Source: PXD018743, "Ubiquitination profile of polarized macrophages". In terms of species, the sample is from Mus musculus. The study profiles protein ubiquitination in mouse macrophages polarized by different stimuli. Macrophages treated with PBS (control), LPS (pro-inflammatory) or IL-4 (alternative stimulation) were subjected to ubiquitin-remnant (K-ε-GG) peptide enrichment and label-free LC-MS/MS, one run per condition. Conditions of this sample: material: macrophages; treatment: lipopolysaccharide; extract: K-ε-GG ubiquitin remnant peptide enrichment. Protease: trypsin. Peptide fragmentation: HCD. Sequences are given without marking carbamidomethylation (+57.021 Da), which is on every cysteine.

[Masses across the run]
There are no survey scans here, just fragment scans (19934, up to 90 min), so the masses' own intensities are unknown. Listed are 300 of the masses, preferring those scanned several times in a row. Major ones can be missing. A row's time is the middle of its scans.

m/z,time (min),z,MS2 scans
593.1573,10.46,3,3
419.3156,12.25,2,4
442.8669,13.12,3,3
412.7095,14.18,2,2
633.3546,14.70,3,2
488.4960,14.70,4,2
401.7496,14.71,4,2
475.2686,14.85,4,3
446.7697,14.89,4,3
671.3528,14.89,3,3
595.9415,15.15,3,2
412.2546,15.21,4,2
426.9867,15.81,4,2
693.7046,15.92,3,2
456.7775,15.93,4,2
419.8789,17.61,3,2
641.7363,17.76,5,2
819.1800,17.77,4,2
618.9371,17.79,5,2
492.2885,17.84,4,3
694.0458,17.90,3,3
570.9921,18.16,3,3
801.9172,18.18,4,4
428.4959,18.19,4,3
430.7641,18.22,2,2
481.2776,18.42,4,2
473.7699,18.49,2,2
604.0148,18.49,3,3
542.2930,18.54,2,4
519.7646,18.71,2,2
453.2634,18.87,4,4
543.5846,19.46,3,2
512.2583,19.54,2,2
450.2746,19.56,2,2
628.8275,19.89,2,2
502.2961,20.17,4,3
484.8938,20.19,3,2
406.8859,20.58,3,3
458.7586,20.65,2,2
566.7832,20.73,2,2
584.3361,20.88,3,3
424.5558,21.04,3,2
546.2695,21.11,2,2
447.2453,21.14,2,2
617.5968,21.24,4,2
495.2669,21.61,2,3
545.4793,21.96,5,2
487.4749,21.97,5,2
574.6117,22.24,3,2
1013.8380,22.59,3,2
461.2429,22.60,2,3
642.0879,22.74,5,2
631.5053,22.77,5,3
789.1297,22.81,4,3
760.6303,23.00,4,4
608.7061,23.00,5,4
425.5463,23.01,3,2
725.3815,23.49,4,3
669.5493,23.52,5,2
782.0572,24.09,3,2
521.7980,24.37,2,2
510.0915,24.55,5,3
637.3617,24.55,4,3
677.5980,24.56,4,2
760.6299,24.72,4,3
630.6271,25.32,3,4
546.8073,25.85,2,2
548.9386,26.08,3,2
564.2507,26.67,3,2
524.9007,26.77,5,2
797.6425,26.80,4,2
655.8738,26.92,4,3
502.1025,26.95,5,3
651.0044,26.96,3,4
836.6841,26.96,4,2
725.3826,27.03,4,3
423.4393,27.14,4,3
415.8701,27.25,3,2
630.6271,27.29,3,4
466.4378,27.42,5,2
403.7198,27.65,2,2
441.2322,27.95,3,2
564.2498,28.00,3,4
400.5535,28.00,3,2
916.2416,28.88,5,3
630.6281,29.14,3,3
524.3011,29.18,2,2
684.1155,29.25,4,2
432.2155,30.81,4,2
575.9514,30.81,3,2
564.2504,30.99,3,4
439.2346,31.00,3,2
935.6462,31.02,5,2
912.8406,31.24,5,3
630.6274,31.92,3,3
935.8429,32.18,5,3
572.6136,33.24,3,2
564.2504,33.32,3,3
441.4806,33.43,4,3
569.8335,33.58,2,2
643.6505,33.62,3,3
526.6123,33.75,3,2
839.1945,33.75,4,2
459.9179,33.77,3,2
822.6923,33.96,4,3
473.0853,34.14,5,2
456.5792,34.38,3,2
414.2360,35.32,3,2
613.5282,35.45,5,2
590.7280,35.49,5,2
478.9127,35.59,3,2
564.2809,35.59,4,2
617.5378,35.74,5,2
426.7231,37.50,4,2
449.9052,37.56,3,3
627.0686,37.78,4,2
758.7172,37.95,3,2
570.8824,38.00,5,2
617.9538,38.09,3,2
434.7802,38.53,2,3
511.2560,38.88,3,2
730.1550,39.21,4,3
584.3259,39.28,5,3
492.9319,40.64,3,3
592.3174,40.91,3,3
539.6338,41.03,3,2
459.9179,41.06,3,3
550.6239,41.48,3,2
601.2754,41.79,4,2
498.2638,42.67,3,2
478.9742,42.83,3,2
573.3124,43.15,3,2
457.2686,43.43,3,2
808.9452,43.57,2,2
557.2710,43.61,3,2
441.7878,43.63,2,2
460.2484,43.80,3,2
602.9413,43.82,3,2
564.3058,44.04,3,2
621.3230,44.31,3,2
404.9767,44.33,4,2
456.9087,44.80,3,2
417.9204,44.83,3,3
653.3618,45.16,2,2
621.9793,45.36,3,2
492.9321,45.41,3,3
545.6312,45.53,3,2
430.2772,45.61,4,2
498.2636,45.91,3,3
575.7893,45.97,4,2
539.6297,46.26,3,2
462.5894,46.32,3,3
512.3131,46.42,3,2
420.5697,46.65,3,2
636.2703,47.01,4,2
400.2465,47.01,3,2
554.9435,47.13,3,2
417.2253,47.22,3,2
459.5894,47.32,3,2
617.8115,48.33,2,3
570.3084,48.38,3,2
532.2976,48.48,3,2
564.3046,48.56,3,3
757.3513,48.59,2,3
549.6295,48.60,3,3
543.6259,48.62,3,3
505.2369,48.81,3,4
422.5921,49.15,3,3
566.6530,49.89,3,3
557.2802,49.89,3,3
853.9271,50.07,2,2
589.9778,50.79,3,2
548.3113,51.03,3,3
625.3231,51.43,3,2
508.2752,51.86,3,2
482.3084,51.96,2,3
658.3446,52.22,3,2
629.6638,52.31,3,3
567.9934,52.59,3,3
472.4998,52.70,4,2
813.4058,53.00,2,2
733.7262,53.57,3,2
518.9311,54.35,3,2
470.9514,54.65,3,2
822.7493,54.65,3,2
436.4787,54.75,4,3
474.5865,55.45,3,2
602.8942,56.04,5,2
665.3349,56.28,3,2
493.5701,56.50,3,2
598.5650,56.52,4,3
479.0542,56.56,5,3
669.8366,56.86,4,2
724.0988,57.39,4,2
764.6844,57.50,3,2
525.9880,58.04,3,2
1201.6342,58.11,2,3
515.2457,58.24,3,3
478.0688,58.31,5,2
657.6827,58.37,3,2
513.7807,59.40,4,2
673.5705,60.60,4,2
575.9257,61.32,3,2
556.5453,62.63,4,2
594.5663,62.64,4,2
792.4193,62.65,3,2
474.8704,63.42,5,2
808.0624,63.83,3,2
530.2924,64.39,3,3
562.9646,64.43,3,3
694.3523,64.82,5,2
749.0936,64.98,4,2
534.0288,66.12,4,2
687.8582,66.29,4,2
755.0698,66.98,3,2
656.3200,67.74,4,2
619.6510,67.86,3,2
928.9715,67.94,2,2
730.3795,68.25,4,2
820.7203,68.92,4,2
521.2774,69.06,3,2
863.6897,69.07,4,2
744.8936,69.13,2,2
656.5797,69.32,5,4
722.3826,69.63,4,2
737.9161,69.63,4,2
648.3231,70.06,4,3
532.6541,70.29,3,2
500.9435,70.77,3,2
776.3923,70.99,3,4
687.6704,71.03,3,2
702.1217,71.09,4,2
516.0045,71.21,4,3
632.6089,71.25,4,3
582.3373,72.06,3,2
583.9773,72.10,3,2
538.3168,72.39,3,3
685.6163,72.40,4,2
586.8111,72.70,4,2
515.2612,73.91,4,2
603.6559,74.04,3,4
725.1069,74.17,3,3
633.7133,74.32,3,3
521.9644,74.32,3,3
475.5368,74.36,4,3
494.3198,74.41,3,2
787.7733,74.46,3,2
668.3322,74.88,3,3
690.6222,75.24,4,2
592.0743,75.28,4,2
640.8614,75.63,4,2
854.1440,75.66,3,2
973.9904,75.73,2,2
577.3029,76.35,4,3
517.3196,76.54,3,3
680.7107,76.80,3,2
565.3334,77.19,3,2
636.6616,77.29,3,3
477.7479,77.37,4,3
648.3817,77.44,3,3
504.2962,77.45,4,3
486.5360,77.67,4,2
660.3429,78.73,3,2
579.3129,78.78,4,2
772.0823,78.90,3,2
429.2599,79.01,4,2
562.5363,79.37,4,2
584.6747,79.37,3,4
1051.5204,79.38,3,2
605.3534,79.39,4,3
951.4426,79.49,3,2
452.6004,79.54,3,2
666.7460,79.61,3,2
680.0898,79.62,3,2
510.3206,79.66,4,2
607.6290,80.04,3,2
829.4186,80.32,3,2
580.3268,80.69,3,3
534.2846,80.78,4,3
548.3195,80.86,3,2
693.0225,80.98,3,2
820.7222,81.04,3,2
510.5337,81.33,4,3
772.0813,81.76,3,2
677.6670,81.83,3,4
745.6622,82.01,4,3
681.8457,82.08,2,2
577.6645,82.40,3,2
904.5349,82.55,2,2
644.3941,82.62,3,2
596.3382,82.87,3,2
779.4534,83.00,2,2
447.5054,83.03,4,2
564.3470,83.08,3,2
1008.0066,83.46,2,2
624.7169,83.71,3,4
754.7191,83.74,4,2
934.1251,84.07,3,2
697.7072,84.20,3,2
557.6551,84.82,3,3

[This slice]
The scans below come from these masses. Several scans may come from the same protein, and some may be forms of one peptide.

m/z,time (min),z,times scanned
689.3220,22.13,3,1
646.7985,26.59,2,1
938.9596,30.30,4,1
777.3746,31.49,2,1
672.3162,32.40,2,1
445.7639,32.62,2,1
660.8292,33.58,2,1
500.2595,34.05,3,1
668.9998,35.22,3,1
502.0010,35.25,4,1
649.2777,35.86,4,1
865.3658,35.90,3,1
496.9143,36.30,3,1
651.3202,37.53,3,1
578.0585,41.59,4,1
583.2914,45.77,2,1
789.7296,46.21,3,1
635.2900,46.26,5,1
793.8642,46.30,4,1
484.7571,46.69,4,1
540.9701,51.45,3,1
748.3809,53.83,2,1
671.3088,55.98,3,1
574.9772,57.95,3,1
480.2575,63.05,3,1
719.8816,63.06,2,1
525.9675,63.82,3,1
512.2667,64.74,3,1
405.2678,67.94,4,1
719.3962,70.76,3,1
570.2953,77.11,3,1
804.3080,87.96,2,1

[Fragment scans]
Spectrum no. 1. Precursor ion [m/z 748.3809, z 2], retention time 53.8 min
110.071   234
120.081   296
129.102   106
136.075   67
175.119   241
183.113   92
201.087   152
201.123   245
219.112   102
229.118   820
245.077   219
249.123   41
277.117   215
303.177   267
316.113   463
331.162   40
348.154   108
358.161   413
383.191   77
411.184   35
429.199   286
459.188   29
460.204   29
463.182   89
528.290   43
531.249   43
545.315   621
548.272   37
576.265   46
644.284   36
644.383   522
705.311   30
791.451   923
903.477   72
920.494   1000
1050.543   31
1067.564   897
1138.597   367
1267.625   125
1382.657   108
Ions assigned:
m/z 920.494: y6
m/z 791.451: y5
m/z 1067.564: y7
m/z 229.118: b2
m/z 545.315: y3
m/z 644.383: y4
m/z 316.113: internal DEA
m/z 358.161: b3
m/z 1138.597: y8
m/z 120.081: imm(F)
m/z 429.199: b4
m/z 303.177: y2
m/z 201.123: a2
m/z 175.119: y1
m/z 245.077: internal DE
m/z 277.117: internal FE
m/z 201.087: internal EA
m/z 1382.657: y10
m/z 348.154: internal EAF
m/z 219.112: internal AF
m/z 463.182: internal DEAF
m/z 903.477: y6-NH3
m/z 576.265: b5
m/z 528.290: y3-NH3
m/z 249.123: internal FE-CO
m/z 548.272: a5
m/z 411.184: b4-H2O
m/z 1050.543: y7-NH3
m/z 705.311: b6
Sequence: LDEAFEFVK[GG]QR
P(correct): 99%
Next best: n/a

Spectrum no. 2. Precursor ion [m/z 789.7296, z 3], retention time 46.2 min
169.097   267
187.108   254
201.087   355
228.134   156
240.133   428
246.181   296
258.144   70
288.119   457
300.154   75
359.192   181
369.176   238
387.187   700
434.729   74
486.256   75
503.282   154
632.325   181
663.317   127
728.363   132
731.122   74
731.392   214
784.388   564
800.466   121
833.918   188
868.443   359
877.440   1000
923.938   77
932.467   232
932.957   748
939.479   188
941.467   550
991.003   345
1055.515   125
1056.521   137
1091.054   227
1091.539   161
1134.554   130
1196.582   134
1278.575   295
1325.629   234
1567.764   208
Ions assigned:
m/z 877.440: y14²⁺
m/z 932.957: b16²⁺
m/z 387.187: b4
m/z 784.388: y12²⁺
m/z 941.467: y15²⁺
m/z 288.119: internal SAE
m/z 240.133: b3-H2O
m/z 868.443: y7
m/z 201.087: internal AE
m/z 991.003: y16²⁺
m/z 246.181: y2
m/z 169.097: b2-H2O
m/z 187.108: b2
m/z 369.176: b4-H2O
m/z 1325.629: y11
m/z 932.467: y15-H2O²⁺
m/z 1091.054: y18²⁺
m/z 731.392: y6
m/z 1567.764: y12
m/z 939.479: y8
m/z 833.918: y13²⁺
m/z 632.325: y5
m/z 359.192: a4
m/z 228.134: internal VQ
m/z 503.282: y4
m/z 1196.582: y10
m/z 1134.554: y19²⁺
m/z 663.317: y11²⁺
m/z 1055.515: y17²⁺
m/z 923.938: b16-H2O²⁺
m/z 300.154: internal AEV
m/z 486.256: b5
m/z 434.729: y7²⁺
m/z 258.144: b3
Sequence: VSAEVQSVK[GG]EEQAHVEQEVK
P(correct): 99%
Next best: n/a

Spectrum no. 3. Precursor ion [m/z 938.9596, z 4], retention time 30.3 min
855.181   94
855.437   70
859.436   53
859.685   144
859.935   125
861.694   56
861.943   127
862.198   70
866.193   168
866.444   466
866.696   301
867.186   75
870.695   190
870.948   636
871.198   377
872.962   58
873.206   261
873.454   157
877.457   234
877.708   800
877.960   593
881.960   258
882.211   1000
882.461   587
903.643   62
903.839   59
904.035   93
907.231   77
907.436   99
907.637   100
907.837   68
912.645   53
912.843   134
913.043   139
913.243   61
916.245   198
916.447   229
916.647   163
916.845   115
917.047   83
Ions assigned: none made
Sequence: unidentified

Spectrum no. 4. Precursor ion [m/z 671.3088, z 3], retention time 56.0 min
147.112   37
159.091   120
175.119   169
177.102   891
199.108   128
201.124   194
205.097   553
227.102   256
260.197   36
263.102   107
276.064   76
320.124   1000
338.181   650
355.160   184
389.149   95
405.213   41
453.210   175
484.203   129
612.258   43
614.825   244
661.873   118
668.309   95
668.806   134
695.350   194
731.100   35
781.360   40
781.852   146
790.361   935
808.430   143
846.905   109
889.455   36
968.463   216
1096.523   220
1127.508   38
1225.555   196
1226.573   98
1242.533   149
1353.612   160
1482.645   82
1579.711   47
Ions assigned:
m/z 320.124: b3
m/z 790.361: y11²⁺
m/z 177.102: a2
m/z 338.181: y2
m/z 205.097: b2
m/z 227.102: internal PE
m/z 1096.523: y7
m/z 968.463: y6
m/z 1225.555: y8
m/z 695.350: y4
m/z 355.160: internal PEQ
m/z 453.210: y3
m/z 175.119: y1
m/z 1353.612: y9
m/z 781.852: y11-NH3²⁺
m/z 808.430: y5
m/z 668.806: y9-NH3²⁺
m/z 484.203: internal PEQE
m/z 199.108: internal PE-CO
m/z 846.905: y12²⁺
m/z 263.102: internal FD
m/z 668.309: y9-H2O²⁺
m/z 1482.645: y10
m/z 1579.711: y11
m/z 612.258: internal PEQEQ
m/z 781.360: y11-H2O²⁺
Sequence: GFDLPEQEQCLK[GG]DYR
P(correct): 99%
Next best: n/a

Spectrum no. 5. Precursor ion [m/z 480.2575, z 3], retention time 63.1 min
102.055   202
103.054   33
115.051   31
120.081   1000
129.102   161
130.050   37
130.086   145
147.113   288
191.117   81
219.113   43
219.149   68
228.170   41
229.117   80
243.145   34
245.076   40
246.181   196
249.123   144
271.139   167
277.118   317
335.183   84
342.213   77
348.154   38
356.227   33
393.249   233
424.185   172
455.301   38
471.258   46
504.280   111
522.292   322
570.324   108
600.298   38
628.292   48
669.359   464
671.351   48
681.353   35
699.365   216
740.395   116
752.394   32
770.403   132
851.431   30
Ions assigned:
m/z 120.081: imm(F)
m/z 669.359: y5
m/z 522.292: y4
m/z 277.118: internal FE
m/z 147.113: y1
m/z 393.249: y3
m/z 699.365: b5
m/z 102.055: imm(E)
m/z 246.181: y2
m/z 424.185: internal FEF
m/z 129.102: y1-H2O
m/z 130.086: y1-NH3
m/z 249.123: internal FE-CO
m/z 770.403: b6
m/z 740.395: y6
m/z 504.280: y4-H2O
m/z 570.324: b4
m/z 335.183: y5²⁺
m/z 191.117: internal AF-CO
m/z 229.117: internal LD
m/z 342.213: b2
m/z 219.149: b3-H2O²⁺
m/z 471.258: internal K[GG]LD
m/z 219.113: internal AF
m/z 228.170: y2-H2O
m/z 245.076: internal DE
m/z 455.301: b3
m/z 348.154: internal EAF
m/z 600.298: internal K[GG]LDE
m/z 681.353: b5-H2O
m/z 356.227: internal K[GG]L
m/z 752.394: b6-H2O
m/z 851.431: y7-H2O
Sequence: VK[GG]LDEAFEFVK
P(correct): 99%
Next best: n/a

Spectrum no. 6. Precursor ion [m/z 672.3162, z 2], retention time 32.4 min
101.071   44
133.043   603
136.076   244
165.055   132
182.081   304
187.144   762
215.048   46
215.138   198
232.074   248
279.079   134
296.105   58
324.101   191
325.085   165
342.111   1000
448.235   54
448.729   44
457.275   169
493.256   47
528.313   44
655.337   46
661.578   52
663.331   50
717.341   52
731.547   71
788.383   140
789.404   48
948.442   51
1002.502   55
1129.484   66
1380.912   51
Ions assigned:
m/z 342.111: y2
m/z 187.144: a2
m/z 133.043: imm(C(cam))
m/z 182.081: y1
m/z 232.074: internal AC
m/z 136.076: imm(Y)
m/z 215.138: b2
m/z 324.101: y2-H2O
m/z 457.275: b3
m/z 1129.484: y9
m/z 493.256: b9-NH3²⁺
Sequence: TLK[GG]NGTTTACY
P(correct): 80%
Next best: n/a

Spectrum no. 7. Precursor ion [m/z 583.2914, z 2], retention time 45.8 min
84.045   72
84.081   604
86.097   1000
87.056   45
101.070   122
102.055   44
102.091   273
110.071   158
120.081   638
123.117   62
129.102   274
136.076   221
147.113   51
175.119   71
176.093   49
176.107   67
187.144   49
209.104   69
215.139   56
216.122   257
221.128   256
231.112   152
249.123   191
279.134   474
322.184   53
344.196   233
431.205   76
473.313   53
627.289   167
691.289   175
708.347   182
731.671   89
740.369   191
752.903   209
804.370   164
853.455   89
Ions assigned:
m/z 86.097: imm(L/I)
m/z 120.081: imm(F)
m/z 84.081: imm(K-NH3)
m/z 129.102: y1-H2O
m/z 221.128: a2
m/z 344.196: b3-H2O
m/z 249.123: b2
m/z 691.289: y5
m/z 627.289: y5-CH4SO
m/z 804.370: y6
m/z 110.071: imm(H)
m/z 231.112: b2-H2O
m/z 853.455: y7-CH4SO
m/z 431.205: y3
m/z 84.045: imm(E-H2O)
m/z 215.139: internal TI
m/z 147.113: y1
m/z 187.144: internal TI-CO
m/z 102.055: imm(E)
Sequence: FTIIMEHM[Oxidation]K
P(correct): 85%
Next best: n/a

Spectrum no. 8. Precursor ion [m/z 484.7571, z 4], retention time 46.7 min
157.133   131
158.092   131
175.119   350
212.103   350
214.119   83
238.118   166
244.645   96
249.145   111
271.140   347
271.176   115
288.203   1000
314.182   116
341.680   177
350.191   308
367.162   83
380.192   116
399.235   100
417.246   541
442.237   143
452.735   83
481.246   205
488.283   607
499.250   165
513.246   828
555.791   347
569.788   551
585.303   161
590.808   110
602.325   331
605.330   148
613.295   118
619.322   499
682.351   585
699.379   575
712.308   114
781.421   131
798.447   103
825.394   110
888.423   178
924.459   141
Ions assigned:
m/z 288.203: y2
m/z 513.246: b9²⁺
m/z 488.283: y4
m/z 682.351: y6-NH3
m/z 699.379: y6
m/z 569.788: b10²⁺
m/z 417.246: y3
m/z 619.322: b11²⁺
m/z 212.103: internal PN
m/z 175.119: y1
m/z 602.325: y5
m/z 350.191: y6²⁺
m/z 888.423: b8
m/z 341.680: y6-NH3²⁺
m/z 585.303: y5-NH3
m/z 442.237: b4
m/z 781.421: y7-NH3
m/z 158.092: y1-NH3
m/z 380.192: b7²⁺
m/z 314.182: b2
m/z 271.176: y2-NH3
m/z 798.447: y7
m/z 399.235: y3-H2O
m/z 244.645: y4²⁺
Sequence: AK[GG]GAM[Oxidation]GLEHIVPNAELR
P(correct): 99%
Next best: n/a

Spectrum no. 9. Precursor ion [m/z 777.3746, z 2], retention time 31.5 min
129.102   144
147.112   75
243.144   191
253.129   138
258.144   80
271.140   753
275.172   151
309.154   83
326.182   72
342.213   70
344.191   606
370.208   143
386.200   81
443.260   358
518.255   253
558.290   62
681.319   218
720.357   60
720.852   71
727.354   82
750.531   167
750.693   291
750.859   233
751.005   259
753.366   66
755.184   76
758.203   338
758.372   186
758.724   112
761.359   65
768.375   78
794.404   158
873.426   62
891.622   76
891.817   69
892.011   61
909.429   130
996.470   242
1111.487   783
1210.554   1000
Ions assigned:
m/z 1210.554: y10
m/z 1111.487: y9
m/z 344.191: b2
m/z 443.260: b3
m/z 518.255: y4
m/z 681.319: y5
m/z 794.404: y6
m/z 275.172: y2
m/z 129.102: y1-H2O
m/z 909.429: y7
m/z 386.200: y3-H2O
m/z 258.144: y2-NH3
m/z 768.375: p-H2O²⁺
m/z 147.112: y1
m/z 326.182: b2-H2O
m/z 342.213: internal K[GG]V
m/z 558.290: b4
m/z 873.426: b7
Sequence: TK[GG]VDSDLYNEQK
P(correct): 99%
Next best: n/a

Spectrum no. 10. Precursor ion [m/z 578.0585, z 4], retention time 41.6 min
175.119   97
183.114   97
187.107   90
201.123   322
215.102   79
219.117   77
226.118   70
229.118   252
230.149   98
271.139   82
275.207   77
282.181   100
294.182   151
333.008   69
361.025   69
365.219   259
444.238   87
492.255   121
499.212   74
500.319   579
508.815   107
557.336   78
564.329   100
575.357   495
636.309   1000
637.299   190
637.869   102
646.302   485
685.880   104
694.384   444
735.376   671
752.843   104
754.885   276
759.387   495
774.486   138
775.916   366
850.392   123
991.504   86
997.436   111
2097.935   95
Ions assigned:
m/z 575.357: y5
m/z 759.387: b7
m/z 646.302: b6
m/z 694.384: y11²⁺
m/z 775.916: y12²⁺
m/z 201.123: internal DL-CO
m/z 365.219: y3
m/z 229.118: internal DL
m/z 294.182: y2
m/z 774.486: y7
m/z 508.815: y8²⁺
m/z 685.880: y11-NH3²⁺
m/z 282.181: internal PIA
m/z 564.329: y9-NH3²⁺
m/z 230.149: b2
m/z 183.114: y3²⁺
m/z 187.107: internal VD-CO
m/z 444.238: b4
m/z 215.102: internal VD
Sequence: TKVDSDLYNEQK[GG]AKPIAFK
P(correct): 95%
Next best: n/a

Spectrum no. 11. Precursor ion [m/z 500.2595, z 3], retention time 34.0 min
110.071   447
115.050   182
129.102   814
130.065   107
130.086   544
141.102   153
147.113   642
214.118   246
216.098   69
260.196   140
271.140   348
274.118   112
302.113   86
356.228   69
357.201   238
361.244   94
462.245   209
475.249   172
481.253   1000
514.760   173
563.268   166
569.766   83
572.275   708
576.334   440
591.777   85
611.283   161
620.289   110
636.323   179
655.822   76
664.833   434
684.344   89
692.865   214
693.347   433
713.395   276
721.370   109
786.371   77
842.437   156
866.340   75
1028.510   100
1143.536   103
Ions assigned:
m/z 129.102: y1-H2O
m/z 572.275: y9²⁺
m/z 147.113: y1
m/z 130.086: y1-NH3
m/z 110.071: imm(H)
m/z 576.334: y5
m/z 693.347: y10²⁺
m/z 713.395: y6
m/z 357.201: y6²⁺
m/z 514.760: y8²⁺
m/z 563.268: y9-H2O²⁺
m/z 611.283: b9-H2O²⁺
m/z 842.437: y7
m/z 260.196: y2
m/z 274.118: internal DW-CO
m/z 620.289: b9²⁺
m/z 1143.536: y9
m/z 1028.510: y8
m/z 361.244: y3
m/z 684.344: y10-H2O²⁺
m/z 302.113: internal DW
m/z 569.766: b8²⁺
m/z 786.371: b5
m/z 356.228: b2
m/z 216.098: internal SQ
Sequence: LK[GG]DWEHSQTLK
P(correct): 99%
Next best: n/a

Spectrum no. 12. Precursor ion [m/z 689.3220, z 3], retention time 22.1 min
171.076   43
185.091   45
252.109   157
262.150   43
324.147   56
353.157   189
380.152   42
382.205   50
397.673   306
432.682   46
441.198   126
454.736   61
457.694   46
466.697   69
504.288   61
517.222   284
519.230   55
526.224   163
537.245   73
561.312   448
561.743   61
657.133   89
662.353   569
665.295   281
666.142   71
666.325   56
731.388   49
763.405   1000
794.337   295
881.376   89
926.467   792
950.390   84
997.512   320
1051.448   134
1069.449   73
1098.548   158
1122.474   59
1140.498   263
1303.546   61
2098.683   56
Ions assigned:
m/z 763.405: y6
m/z 926.467: y7
m/z 662.353: y5
m/z 561.312: y4
m/z 997.512: y8
m/z 397.673: b7²⁺
m/z 794.337: b7
m/z 665.295: b6
m/z 1140.498: b11
m/z 353.157: b3
m/z 526.224: b10-H2O²⁺
m/z 1098.548: y9
m/z 252.109: b2
m/z 1051.448: b10-H2O
m/z 441.198: b8²⁺
m/z 881.376: b8
m/z 950.390: b9-H2O
m/z 1069.449: b10
m/z 537.245: b5
m/z 504.288: y3
m/z 561.743: b11-H2O²⁺
m/z 1303.546: b12
m/z 454.736: y7-H2O²⁺
m/z 1122.474: b11-H2O
m/z 324.147: b6-H2O²⁺
m/z 519.230: b5-H2O
m/z 382.205: y6²⁺
m/z 432.682: b8-NH3²⁺
m/z 185.091: internal PS
m/z 262.150: y2
Sequence: HNTPSQESSTAYTTGK[GG]SR
P(correct): 99%
Next best: n/a

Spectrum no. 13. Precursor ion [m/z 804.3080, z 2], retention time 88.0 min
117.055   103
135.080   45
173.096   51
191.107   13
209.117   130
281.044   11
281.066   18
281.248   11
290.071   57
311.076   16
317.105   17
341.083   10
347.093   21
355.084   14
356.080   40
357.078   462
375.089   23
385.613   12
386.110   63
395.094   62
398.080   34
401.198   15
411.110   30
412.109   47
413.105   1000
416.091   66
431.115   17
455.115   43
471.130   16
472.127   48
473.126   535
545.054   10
Ions assigned: none made
Sequence: unknown

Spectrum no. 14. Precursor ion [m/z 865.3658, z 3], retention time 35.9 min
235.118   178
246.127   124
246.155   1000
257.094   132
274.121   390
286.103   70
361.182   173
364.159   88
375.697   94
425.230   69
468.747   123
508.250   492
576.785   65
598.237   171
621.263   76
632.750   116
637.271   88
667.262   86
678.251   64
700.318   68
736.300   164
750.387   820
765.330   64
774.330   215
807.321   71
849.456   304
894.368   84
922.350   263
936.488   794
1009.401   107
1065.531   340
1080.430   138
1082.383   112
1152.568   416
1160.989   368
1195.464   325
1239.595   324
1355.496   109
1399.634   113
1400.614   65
Ions assigned:
m/z 246.155: y2
m/z 750.387: y5
m/z 936.488: y7
m/z 508.250: y4
m/z 1152.568: y9
m/z 274.121: b2
m/z 1160.989: y19²⁺
m/z 1065.531: y8
m/z 1195.464: b10
m/z 1239.595: y10
m/z 849.456: y6
m/z 774.330: y19³⁺
m/z 235.118: internal PH
m/z 361.182: y3
m/z 598.237: b10²⁺
m/z 1080.430: b9
m/z 246.127: a2
m/z 468.747: y7²⁺
m/z 1399.634: y11
m/z 1355.496: b11
m/z 1009.401: b8
m/z 375.697: y5²⁺
m/z 364.159: internal PHE
m/z 637.271: b5
m/z 894.368: b7
m/z 621.263: internal PHEQE
m/z 425.230: y6²⁺
m/z 700.318: y11²⁺
m/z 576.785: y9²⁺
m/z 678.251: b11²⁺
m/z 765.330: b6
Sequence: LCPHEQEDADCSSESVK[GG]FDAR
P(correct): 98%
Next best: n/a

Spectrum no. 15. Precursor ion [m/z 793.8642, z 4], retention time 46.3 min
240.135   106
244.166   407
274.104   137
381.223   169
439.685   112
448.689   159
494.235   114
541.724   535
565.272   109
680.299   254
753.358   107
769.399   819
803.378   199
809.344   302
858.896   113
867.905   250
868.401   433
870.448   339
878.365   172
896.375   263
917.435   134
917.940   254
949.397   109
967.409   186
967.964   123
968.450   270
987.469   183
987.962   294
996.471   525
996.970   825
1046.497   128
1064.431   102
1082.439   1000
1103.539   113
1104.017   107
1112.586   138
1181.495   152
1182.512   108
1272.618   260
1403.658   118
Ions assigned:
m/z 1082.439: b11
m/z 996.970: y16²⁺+i
m/z 769.399: y6
m/z 541.724: b11²⁺
m/z 996.471: y16²⁺
m/z 868.401: y13²⁺+i
m/z 244.166: y2
m/z 870.448: y7
m/z 809.344: b8
m/z 987.962: y16-NH3²⁺
m/z 896.375: b9
m/z 1272.618: y9
m/z 680.299: b7
m/z 917.940: y14²⁺+i
m/z 867.905: y13²⁺
m/z 803.378: y12²⁺
m/z 967.409: b10
m/z 987.469: y16-H2O²⁺
m/z 878.365: b9-H2O
m/z 381.223: y3
m/z 448.689: b9²⁺
m/z 1181.495: b12
m/z 1112.586: y8
m/z 274.104: internal SAD
m/z 917.435: y14²⁺
m/z 967.964: y15²⁺
m/z 1403.658: y10
m/z 494.235: b5
m/z 858.896: y13-H2O²⁺
m/z 439.685: b9-H2O²⁺
m/z 565.272: b6
m/z 949.397: b10-H2O
m/z 1064.431: b11-H2O
Sequence: GLGHEADESADVGTVETTMCK[GG]TPYQHPK
P(correct): 99%
Next best: n/a

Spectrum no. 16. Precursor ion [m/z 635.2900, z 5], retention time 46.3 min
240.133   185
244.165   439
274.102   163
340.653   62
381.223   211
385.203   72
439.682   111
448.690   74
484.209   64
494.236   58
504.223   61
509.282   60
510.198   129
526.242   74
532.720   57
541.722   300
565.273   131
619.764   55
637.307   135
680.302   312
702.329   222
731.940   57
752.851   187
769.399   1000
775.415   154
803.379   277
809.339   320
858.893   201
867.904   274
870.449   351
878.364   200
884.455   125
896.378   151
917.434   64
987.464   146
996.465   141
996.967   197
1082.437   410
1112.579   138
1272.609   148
Same neutral mass as scan 15, in a different charge state and at about the same time. Recurring here: scan 15's y6, y7, y8, y9, y12²⁺, y13²⁺, y14²⁺ and y16²⁺.
Ions assigned:
m/z 769.399: y6
m/z 244.165: y2
m/z 1082.437: b11
m/z 870.449: y7
m/z 809.339: b8
m/z 680.302: b7
m/z 541.722: b11²⁺
m/z 803.379: y12²⁺
m/z 867.904: y13²⁺
m/z 702.329: y10²⁺
m/z 381.223: y3
m/z 858.893: y13-H2O²⁺
m/z 878.364: b9-H2O
m/z 996.967: y16²⁺+i
m/z 752.851: y11²⁺
m/z 274.102: internal SAD
m/z 896.378: b9
m/z 1272.609: y9
m/z 987.464: y16-H2O²⁺
m/z 996.465: y16²⁺
m/z 1112.579: y8
m/z 565.273: b6
m/z 439.682: b9-H2O²⁺
m/z 526.242: internal PYQH
m/z 448.690: b9²⁺
m/z 385.203: y6²⁺
m/z 484.209: b10²⁺
m/z 917.434: y14²⁺
m/z 340.653: b7²⁺
m/z 504.223: internal CK[GG]T
m/z 509.282: y4
m/z 494.236: b5
m/z 532.720: b11-H2O²⁺
m/z 619.764: b13²⁺
Sequence: GLGHEADESADVGTVETTMCK[GG]TPYQHPK
P(correct): 99%
Next best: n/a

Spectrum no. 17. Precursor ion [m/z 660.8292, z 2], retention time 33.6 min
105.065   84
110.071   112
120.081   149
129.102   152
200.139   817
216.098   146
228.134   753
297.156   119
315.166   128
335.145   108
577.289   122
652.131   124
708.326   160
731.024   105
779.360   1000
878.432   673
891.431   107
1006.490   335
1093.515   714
Ions assigned:
m/z 779.360: y5
m/z 200.139: a2
m/z 228.134: b2
m/z 1093.515: y8
m/z 878.432: y6
m/z 1006.490: y7
m/z 708.326: y4
m/z 216.098: internal SQ
m/z 315.166: b3
m/z 577.289: y3
m/z 297.156: b3-H2O
m/z 335.145: y2
Sequence: NLSQVAMK[GG]CR
P(correct): 99%
Next best: n/a

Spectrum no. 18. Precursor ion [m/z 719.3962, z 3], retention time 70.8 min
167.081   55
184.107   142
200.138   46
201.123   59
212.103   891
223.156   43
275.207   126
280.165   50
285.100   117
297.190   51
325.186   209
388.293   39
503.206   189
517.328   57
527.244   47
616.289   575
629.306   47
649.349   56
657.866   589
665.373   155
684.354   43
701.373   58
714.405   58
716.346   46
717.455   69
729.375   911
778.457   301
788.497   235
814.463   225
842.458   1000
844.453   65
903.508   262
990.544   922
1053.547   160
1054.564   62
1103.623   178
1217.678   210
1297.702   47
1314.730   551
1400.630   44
Ions assigned:
m/z 842.458: b7
m/z 990.544: y9
m/z 729.375: b6
m/z 212.103: internal PN
m/z 657.866: y12²⁺
m/z 616.289: b5
m/z 1314.730: y12
m/z 778.457: b7-CH4SO
m/z 903.508: y8
m/z 788.497: y7
m/z 814.463: a7
m/z 1217.678: y11
m/z 325.186: internal LPN
m/z 503.206: b4
m/z 1103.623: y10
m/z 1053.547: b9
m/z 665.373: b6-CH4SO
m/z 184.107: internal PN-CO
m/z 275.207: y2
m/z 285.100: b2
m/z 717.455: y6
m/z 201.123: internal IS
m/z 714.405: y13²⁺
m/z 517.328: y4
m/z 649.349: y12-NH3²⁺
m/z 527.244: internal PNISD
m/z 1297.702: y12-NH3
m/z 388.293: y3
Sequence: HM[Oxidation]FALLLPNISDASIELKK
P(correct): 99%
Next best: n/a

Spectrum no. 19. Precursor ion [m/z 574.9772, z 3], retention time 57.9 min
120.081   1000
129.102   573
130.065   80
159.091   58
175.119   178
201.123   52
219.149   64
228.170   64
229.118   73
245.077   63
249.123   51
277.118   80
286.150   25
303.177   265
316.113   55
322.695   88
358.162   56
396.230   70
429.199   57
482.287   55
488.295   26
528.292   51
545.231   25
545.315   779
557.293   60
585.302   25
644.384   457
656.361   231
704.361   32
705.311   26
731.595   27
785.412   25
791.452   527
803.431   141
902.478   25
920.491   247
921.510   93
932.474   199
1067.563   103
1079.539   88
Compared with scan 1, this peptide measures about 227.16 Da heavier. Shared peaks include that scan's y1, y2, y3, y4, y5, y6 and y7. Moved by the same mass: that scan's b4 to 656.361 (b6 here), b5 to 803.431 (b7 here), b6 to 932.474 (b8 here).
Ions assigned:
m/z 120.081: imm(F)
m/z 545.315: y3
m/z 791.452: y5
m/z 644.384: y4
m/z 303.177: y2
m/z 920.491: y6
m/z 656.361: b6
m/z 932.474: b8
m/z 175.119: y1
m/z 803.431: b7
m/z 1067.563: y7
m/z 322.695: y4²⁺
m/z 1079.539: b9
m/z 277.118: internal FE
m/z 229.118: internal LD
m/z 396.230: y5²⁺
m/z 228.170: b2
m/z 245.077: internal DE
m/z 429.199: internal LDEA
m/z 358.162: internal LDE
m/z 316.113: internal DEA
m/z 201.123: internal LD-CO
m/z 528.292: y3-NH3
m/z 249.123: internal FE-CO
m/z 286.150: y2-NH3
m/z 902.478: y6-H2O
m/z 785.412: b7-H2O
Sequence: VKLDEAFEFVK[GG]QR
P(correct): 95%
Next best: n/a

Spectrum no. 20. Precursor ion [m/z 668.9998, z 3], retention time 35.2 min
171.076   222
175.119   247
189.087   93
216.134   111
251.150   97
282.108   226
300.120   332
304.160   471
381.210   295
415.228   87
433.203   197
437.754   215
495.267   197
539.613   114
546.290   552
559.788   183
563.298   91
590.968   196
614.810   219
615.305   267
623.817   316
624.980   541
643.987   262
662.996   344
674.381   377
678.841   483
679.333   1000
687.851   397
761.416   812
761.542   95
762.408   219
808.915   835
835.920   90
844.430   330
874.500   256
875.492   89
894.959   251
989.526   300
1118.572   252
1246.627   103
Ions assigned:
m/z 679.333: y11-NH3²⁺
m/z 808.915: y12²⁺
m/z 761.416: y6
m/z 546.290: y4
m/z 678.841: y11-H2O²⁺
m/z 304.160: y2
m/z 687.851: y11²⁺
m/z 674.381: y5
m/z 662.996: p-H2O³⁺
m/z 300.120: b3-H2O
m/z 844.430: y13²⁺
m/z 623.817: y10²⁺
m/z 989.526: y8
m/z 381.210: y6²⁺
m/z 615.305: y10-NH3²⁺
m/z 874.500: y7
m/z 1118.572: y9
m/z 894.959: y14²⁺
m/z 175.119: y1
m/z 614.810: y10-H2O²⁺
m/z 437.754: y7²⁺
m/z 433.203: y3
m/z 495.267: y8²⁺
m/z 559.788: y9²⁺
m/z 216.134: internal SK
m/z 1246.627: y10
m/z 189.087: a2
m/z 835.920: y13-NH3²⁺
m/z 415.228: internal TAK[GG]
Sequence: ESTAK[GG]QQEDISKLEER
P(correct): 99%
Next best: n/a

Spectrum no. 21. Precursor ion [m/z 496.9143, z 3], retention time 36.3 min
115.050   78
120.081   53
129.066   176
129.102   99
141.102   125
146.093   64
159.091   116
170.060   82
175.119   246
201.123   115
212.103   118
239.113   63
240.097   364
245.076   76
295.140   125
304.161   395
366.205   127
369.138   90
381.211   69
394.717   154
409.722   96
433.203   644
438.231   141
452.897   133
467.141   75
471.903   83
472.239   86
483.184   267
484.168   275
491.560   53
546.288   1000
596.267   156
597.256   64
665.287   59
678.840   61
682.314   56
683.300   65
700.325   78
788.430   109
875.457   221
Relative to scan 20, this peptide measures about 516.26 Da lighter. The peaks in common include scan 20's y1, y2, y3 and y4.
Ions assigned:
m/z 546.288: y4
m/z 433.203: y3
m/z 304.161: y2
m/z 240.097: b2-NH3
m/z 484.168: b4-NH3
m/z 483.184: b4-H2O
m/z 175.119: y1
m/z 875.457: y6
m/z 596.267: b5-H2O
m/z 394.717: y5²⁺
m/z 438.231: y6²⁺
m/z 201.123: internal IS
m/z 788.430: y5
m/z 369.138: b3-NH3
m/z 245.076: internal ED
m/z 683.300: b6-H2O
m/z 597.256: b5-NH3
m/z 239.113: b2-H2O
Sequence: QQEDISK[GG]LEER
P(correct): 99%
Next best: n/a

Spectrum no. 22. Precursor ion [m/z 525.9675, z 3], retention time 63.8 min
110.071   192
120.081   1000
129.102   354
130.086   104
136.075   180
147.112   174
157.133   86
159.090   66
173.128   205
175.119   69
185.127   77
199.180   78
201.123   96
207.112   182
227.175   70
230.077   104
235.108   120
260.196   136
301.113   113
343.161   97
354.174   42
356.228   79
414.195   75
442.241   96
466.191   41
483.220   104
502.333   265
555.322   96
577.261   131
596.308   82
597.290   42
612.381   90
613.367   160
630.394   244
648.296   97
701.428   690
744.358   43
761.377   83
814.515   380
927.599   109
Ions assigned:
m/z 120.081: imm(F)
m/z 701.428: y5
m/z 814.515: y6
m/z 129.102: y1-H2O
m/z 502.333: y3
m/z 630.394: y4
m/z 173.128: internal SL-CO
m/z 207.112: a2
m/z 147.112: y1
m/z 613.367: y4-NH3
m/z 260.196: y2
m/z 577.261: b5
m/z 235.108: b2
m/z 301.113: internal NDA
m/z 927.599: y7
m/z 230.077: internal ND
m/z 130.086: y1-NH3
m/z 648.296: b6
m/z 343.161: internal LND
m/z 201.123: internal SL
m/z 555.322: internal LAQK[GG]
m/z 442.241: internal AQK[GG]
m/z 612.381: y4-H2O
m/z 157.133: internal AL-CO
m/z 761.377: b7
m/z 356.228: internal K[GG]I
m/z 199.180: internal LL-CO
m/z 185.127: internal AL
m/z 414.195: internal LNDA
m/z 227.175: internal LL
m/z 744.358: b7-NH3
Sequence: FSLNDALLAQK[GG]IK isolated at M+1
P(correct): 99%
Next best: n/a

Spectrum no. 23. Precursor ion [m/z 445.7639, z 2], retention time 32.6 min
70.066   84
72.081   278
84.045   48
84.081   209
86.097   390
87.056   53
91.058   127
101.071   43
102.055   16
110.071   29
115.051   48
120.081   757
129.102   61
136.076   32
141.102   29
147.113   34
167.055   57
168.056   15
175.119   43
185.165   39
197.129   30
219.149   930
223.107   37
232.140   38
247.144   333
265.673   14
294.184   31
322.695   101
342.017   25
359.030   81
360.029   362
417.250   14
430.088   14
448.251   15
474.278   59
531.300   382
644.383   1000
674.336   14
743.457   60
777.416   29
Ions assigned:
m/z 644.383: y5
m/z 219.149: a2
m/z 120.081: imm(F)
m/z 86.097: imm(L/I)
m/z 531.300: y4
m/z 247.144: b2
m/z 72.081: imm(V)
m/z 322.695: y5²⁺
m/z 743.457: y6
m/z 474.278: y3
m/z 175.119: y1
m/z 232.140: y2
m/z 417.250: b4
Sequence: FVLGK[GG]GR
P(correct): 99%
Next best: n/a

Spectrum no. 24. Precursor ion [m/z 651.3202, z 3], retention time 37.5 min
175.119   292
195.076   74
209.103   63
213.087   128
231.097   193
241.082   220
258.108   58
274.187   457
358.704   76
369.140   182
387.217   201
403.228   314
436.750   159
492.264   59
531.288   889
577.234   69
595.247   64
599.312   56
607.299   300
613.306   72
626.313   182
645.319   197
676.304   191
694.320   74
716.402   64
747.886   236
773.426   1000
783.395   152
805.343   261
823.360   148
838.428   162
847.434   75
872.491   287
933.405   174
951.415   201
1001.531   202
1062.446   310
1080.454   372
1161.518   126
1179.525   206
Ions assigned:
m/z 773.426: y5
m/z 531.288: y4
m/z 274.187: y2
m/z 1080.454: b9
m/z 403.228: y3
m/z 1062.446: b9-H2O
m/z 175.119: y1
m/z 872.491: y6
m/z 805.343: b7-H2O
m/z 747.886: y11²⁺
m/z 241.082: b2-H2O
m/z 1179.525: b10
m/z 1001.531: y7
m/z 387.217: y5²⁺
m/z 951.415: b8
m/z 645.319: p-H2O³⁺
m/z 231.097: a2
m/z 676.304: b6-H2O
m/z 369.140: b3-H2O
m/z 933.405: b8-H2O
m/z 838.428: y13-H2O²⁺
m/z 436.750: y6²⁺
m/z 823.360: b7
m/z 1161.518: b10-H2O
m/z 847.434: y13²⁺
m/z 694.320: b6
m/z 577.234: b5-H2O
m/z 595.247: b5
m/z 209.103: internal AH
m/z 492.264: y7-H2O²⁺
m/z 258.108: internal EQ
m/z 599.312: internal QEVK[GG]
Sequence: EEQAHVEQEVK[GG]QEVR
P(correct): 99%
Next best: n/a

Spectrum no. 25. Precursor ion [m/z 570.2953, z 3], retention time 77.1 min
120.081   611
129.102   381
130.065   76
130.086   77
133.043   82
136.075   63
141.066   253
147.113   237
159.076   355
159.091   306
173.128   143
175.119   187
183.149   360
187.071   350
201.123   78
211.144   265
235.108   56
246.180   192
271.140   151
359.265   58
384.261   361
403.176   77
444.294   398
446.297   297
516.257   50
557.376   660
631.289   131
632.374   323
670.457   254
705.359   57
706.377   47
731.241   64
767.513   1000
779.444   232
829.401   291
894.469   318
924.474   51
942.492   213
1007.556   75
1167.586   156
Ions assigned:
m/z 120.081: imm(F)
m/z 129.102: y1-H2O
m/z 159.076: a2
m/z 187.071: b2
m/z 632.374: y5
m/z 894.469: y7
m/z 159.091: imm(W)
m/z 446.297: y4
m/z 147.113: y1
m/z 779.444: y6
m/z 246.180: y2
m/z 1167.586: y9
m/z 631.289: internal K[GG]CLD
m/z 133.043: imm(C(cam))
m/z 130.086: y1-NH3
m/z 1007.556: y8
m/z 359.265: y3
m/z 705.359: y10²⁺
m/z 516.257: internal LK[GG]C
Sequence: GELK[GG]CLDFWSLVK
P(correct): 99%
Next best: n/a

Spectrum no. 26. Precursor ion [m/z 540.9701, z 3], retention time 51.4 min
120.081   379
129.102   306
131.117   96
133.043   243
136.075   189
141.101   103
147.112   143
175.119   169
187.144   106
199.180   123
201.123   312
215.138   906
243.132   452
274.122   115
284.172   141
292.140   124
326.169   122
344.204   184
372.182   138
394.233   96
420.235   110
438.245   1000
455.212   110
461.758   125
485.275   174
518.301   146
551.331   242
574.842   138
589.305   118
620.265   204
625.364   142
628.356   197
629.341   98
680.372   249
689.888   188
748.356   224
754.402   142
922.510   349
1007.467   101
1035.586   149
Ions assigned:
m/z 438.245: y4
m/z 215.138: a2
m/z 243.132: b2
m/z 922.510: y7
m/z 129.102: y1-H2O
m/z 680.372: y6
m/z 551.331: y5
m/z 689.888: y11²⁺
m/z 485.275: internal LK[GG]E
m/z 1035.586: y8
m/z 518.301: y8²⁺
m/z 147.112: y1
m/z 625.364: y10²⁺
m/z 754.402: y12²⁺
m/z 284.172: y2
m/z 574.842: y9²⁺
m/z 372.182: b3
m/z 461.758: y7²⁺
m/z 292.140: internal PGH
m/z 455.212: b4-H2O
m/z 420.235: y4-H2O
Sequence: LEETLLK[GG]ELPGHK
P(correct): 99%
Next best: n/a

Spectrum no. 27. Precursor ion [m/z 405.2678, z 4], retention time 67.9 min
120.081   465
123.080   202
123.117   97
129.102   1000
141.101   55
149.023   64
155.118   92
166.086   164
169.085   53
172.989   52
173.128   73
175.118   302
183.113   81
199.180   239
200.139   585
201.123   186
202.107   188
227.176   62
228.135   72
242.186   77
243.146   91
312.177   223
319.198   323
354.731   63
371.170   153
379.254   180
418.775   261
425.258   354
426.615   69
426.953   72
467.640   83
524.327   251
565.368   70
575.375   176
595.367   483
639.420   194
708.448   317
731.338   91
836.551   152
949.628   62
Ions assigned:
m/z 200.139: a2
m/z 595.367: y5
m/z 425.258: y3
m/z 708.448: y6
m/z 175.118: y1
m/z 418.775: y7²⁺
m/z 524.327: y4
m/z 199.180: internal LI-CO
m/z 312.177: y2
m/z 639.420: y11²⁺
m/z 201.123: internal TV
m/z 575.375: y10²⁺
m/z 836.551: y7
m/z 183.113: internal TV-H2O
m/z 242.186: internal IK
m/z 173.128: internal TV-CO
m/z 228.135: b2
m/z 426.953: y11³⁺+i
m/z 426.615: y11³⁺
m/z 354.731: y6²⁺
m/z 227.176: internal LI
m/z 949.628: y8
Sequence: NLIKTVIKLAVLHR
P(correct): 99%
Next best: n/a

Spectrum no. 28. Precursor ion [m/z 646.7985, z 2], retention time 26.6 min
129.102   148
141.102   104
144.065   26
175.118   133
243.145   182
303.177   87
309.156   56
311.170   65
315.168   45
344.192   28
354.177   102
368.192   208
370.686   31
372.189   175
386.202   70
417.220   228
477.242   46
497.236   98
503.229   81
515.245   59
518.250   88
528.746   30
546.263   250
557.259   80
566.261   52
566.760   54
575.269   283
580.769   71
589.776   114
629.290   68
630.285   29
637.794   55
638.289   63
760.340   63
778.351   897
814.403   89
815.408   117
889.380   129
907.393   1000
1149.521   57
Ions assigned:
m/z 907.393: y7
m/z 778.351: y6
m/z 575.269: y8²⁺
m/z 546.263: y4
m/z 417.220: y3
m/z 368.192: b2-H2O
m/z 372.189: internal K[GG]E
m/z 175.118: y1
m/z 889.380: y7-H2O
m/z 354.177: internal K[GG]E-H2O
m/z 497.236: b3-H2O
m/z 303.177: y2
m/z 503.229: internal K[GG]EM
m/z 386.202: b2
m/z 638.289: p-NH3²⁺
m/z 760.340: y6-H2O
m/z 515.245: b3
m/z 1149.521: y8
m/z 637.794: p-H2O²⁺
m/z 566.760: y8-NH3²⁺
m/z 566.261: y8-H2O²⁺
m/z 630.285: y5-NH3
m/z 344.192: internal K[GG]E-CO
m/z 144.065: b1
Sequence: [Acetyl]-TK[GG]EMTENQR
P(correct): 99%
Next best: n/a

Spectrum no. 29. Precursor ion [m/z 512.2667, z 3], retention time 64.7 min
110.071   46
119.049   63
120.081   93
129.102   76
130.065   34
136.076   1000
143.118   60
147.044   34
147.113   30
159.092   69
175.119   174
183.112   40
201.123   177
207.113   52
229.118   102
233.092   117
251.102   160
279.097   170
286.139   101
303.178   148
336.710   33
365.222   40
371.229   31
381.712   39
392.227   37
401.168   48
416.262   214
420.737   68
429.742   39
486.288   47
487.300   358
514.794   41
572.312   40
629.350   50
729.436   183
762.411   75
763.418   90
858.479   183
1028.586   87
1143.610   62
Ions assigned:
m/z 136.076: imm(Y)
m/z 487.300: y4
m/z 416.262: y3
m/z 729.436: y5
m/z 858.479: y6
m/z 201.123: internal DL-CO
m/z 175.119: y1
m/z 279.097: b2
m/z 251.102: a2
m/z 303.178: y2
m/z 229.118: internal DL
m/z 286.139: internal LDG
m/z 1028.586: y8
m/z 420.737: y6-H2O²⁺
m/z 1143.610: y9
m/z 401.168: internal DLDG
m/z 486.288: y7²⁺
m/z 514.794: y8²⁺
m/z 572.312: y9²⁺
m/z 365.222: y5²⁺
m/z 429.742: y6²⁺
Sequence: YDLDGLEK[GG]ALQR
P(correct): 99%
Next best: n/a

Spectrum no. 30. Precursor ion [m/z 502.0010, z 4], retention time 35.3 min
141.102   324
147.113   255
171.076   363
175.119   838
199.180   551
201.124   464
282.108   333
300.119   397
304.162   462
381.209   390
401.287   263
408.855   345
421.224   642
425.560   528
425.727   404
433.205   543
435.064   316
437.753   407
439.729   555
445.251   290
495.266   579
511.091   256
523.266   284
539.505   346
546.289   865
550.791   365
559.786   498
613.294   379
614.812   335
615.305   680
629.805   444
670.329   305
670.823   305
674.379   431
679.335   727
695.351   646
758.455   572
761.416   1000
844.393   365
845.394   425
The same neutral mass as scan 20, at another charge and at about the same time. Shared peaks include that scan's y3, y4, y5, y6, y6²⁺, y7²⁺, y8²⁺ and y9²⁺.
Ions assigned:
m/z 761.416: y6
m/z 546.289: y4
m/z 175.119: y1
m/z 679.335: y11-NH3²⁺
m/z 615.305: y10-NH3²⁺
m/z 495.266: y8²⁺
m/z 433.205: y3
m/z 559.786: y9²⁺
m/z 201.124: internal IS
m/z 304.162: y2
m/z 674.379: y5
m/z 437.753: y7²⁺
m/z 300.119: b3-H2O
m/z 381.209: y6²⁺
m/z 613.294: b5-H2O
m/z 614.812: y10-H2O²⁺
Sequence: ESTAK[GG]QQEDISKLEER
P(correct): 99%
Next best: n/a

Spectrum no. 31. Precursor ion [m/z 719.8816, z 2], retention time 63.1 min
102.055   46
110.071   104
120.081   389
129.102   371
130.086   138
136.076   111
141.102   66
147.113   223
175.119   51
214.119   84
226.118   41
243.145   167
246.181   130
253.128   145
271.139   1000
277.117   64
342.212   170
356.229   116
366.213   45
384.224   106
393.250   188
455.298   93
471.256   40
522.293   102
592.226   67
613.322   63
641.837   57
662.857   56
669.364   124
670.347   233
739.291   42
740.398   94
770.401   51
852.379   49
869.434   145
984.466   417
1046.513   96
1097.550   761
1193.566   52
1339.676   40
The same neutral mass as scan 5, in a different charge state and at about the same time. Recurring here: that scan's b3, b6, y1, y2, y3, y4, y5 and y6.
Ions assigned:
m/z 1097.550: y9
m/z 984.466: y8
m/z 120.081: imm(F)
m/z 129.102: y1-H2O
m/z 670.347: y10²⁺
m/z 147.113: y1
m/z 393.250: y3
m/z 342.212: b2
m/z 869.434: y7
m/z 130.086: y1-NH3
m/z 246.181: y2
m/z 669.364: y5
m/z 356.229: internal K[GG]L
m/z 522.293: y4
m/z 1046.513: b8
m/z 740.398: y6
m/z 455.298: b3
m/z 277.117: internal FE
m/z 1193.566: b9
m/z 770.401: b6
m/z 102.055: imm(E)
m/z 1339.676: y10
m/z 471.256: internal K[GG]LD
Sequence: VK[GG]LDEAFEFVK
P(correct): 99%
Next best: n/a

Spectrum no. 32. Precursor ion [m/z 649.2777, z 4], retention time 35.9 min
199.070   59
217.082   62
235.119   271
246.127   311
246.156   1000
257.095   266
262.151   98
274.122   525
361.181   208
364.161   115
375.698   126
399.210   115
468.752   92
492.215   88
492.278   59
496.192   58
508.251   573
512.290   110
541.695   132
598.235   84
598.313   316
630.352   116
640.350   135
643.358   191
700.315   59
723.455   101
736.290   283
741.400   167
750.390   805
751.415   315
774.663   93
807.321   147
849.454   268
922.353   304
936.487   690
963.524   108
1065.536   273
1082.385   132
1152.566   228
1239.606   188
The same neutral mass as scan 14, in a different charge state and at about the same time. Recurring here: scan 14's y5²⁺, y6, y7, y7²⁺, y8, y9, y10 and y11²⁺.
Ions assigned:
m/z 246.156: y2
m/z 750.390: y5
m/z 936.487: y7
m/z 508.251: y4
m/z 274.122: b2
m/z 246.127: a2
m/z 736.290: internal PHEQED
m/z 1065.536: y8
m/z 235.119: internal PH
m/z 849.454: y6
m/z 1152.566: y9
m/z 361.181: y3
m/z 1239.606: y10
m/z 807.321: b20³⁺
m/z 375.698: y5²⁺
m/z 364.161: internal PHE
m/z 468.752: y7²⁺
m/z 598.235: b10²⁺
m/z 217.082: internal SE
m/z 700.315: y11²⁺
m/z 199.070: internal SE-H2O
m/z 496.192: b8-H2O²⁺
Sequence: LCPHEQEDADCSSESVK[GG]FDAR
P(correct): 99%
Next best: n/a

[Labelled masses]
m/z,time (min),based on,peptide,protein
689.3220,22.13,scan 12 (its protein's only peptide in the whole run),HNTPSQESSTAYTTGK[GG]SR,Radx (rests on one peptide)
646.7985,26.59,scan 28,[Acetyl]-TK[GG]EMTENQR,Msr1
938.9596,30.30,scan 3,unknown,-
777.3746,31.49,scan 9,TK[GG]VDSDLYNEQK,Ifi47
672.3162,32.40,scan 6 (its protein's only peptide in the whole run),TLK[GG]NGTTTACY (uncertain),"Gda, if the peptide is right (rests on one peptide)"
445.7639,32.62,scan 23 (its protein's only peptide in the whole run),FVLGK[GG]GR,Btbd1 (rests on one peptide)
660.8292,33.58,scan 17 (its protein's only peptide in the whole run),NLSQVAMK[GG]CR,Sat1 (rests on one peptide)
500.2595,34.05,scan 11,LK[GG]DWEHSQTLK,Msr1
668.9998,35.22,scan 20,ESTAK[GG]QQEDISKLEER,Msr1
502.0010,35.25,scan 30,ESTAK[GG]QQEDISKLEER,Msr1
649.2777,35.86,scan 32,LCPHEQEDADCSSESVK[GG]FDAR,Msr1
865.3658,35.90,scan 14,LCPHEQEDADCSSESVK[GG]FDAR,Msr1
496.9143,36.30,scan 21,QQEDISK[GG]LEER,Msr1
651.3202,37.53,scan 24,EEQAHVEQEVK[GG]QEVR,Msr1
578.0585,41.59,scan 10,TKVDSDLYNEQK[GG]AKPIAFK,Ifi47
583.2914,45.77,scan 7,FTIIMEHM[Oxidation]K,Msr1
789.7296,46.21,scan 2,VSAEVQSVK[GG]EEQAHVEQEVK,Msr1
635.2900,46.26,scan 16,GLGHEADESADVGTVETTMCK[GG]TPYQHPK,Ifi47
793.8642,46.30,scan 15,GLGHEADESADVGTVETTMCK[GG]TPYQHPK,Ifi47
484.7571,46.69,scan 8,AK[GG]GAM[Oxidation]GLEHIVPNAELR,Dusp1
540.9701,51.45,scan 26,LEETLLK[GG]ELPGHK,Ifi47
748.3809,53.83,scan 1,LDEAFEFVK[GG]QR,Dusp1
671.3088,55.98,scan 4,GFDLPEQEQCLK[GG]DYR,Ifi47
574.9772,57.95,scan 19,VKLDEAFEFVK[GG]QR,Dusp1
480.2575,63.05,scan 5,VK[GG]LDEAFEFVK,Dusp1
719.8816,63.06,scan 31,VK[GG]LDEAFEFVK,Dusp1
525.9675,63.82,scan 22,FSLNDALLAQK[GG]IK isolated at M+1,Ifi47
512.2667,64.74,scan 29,YDLDGLEK[GG]ALQR,Tor4a
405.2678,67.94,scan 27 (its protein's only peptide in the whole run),NLIKTVIKLAVLHR,Tnfaip8 (rests on one peptide)
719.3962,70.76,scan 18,HM[Oxidation]FALLLPNISDASIELKK,Ifi47
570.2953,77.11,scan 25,GELK[GG]CLDFWSLVK,Ifi47
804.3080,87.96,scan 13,unknown,-

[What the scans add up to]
- Scans 1, 5, 8, 19 and 31: 4 peptides of Dual specificity protein phosphatase 1 (Dusp1, P28563). These scans cover residues 56-72 and 279-291 of its 367 residues.
- Scans 2, 7, 11, 14, 20, 21, 24, 28, 30 and 32: 8 peptides of Macrophage scavenger receptor types I and II (Msr1, P30204). These scans cover residues 2-31, 115-123, 207-222, 226-249 and 260-270 of its 458 residues.
- Scans 4, 9, 10, 15, 16, 18, 22, 25 and 26: 8 peptides of Interferon gamma inducible protein 47 (Ifi47, Q99M59). These scans cover residues 96-123, 165-177, 188-206, 248-260, 262-280, 308-322 and 348-360 of its 420 residues.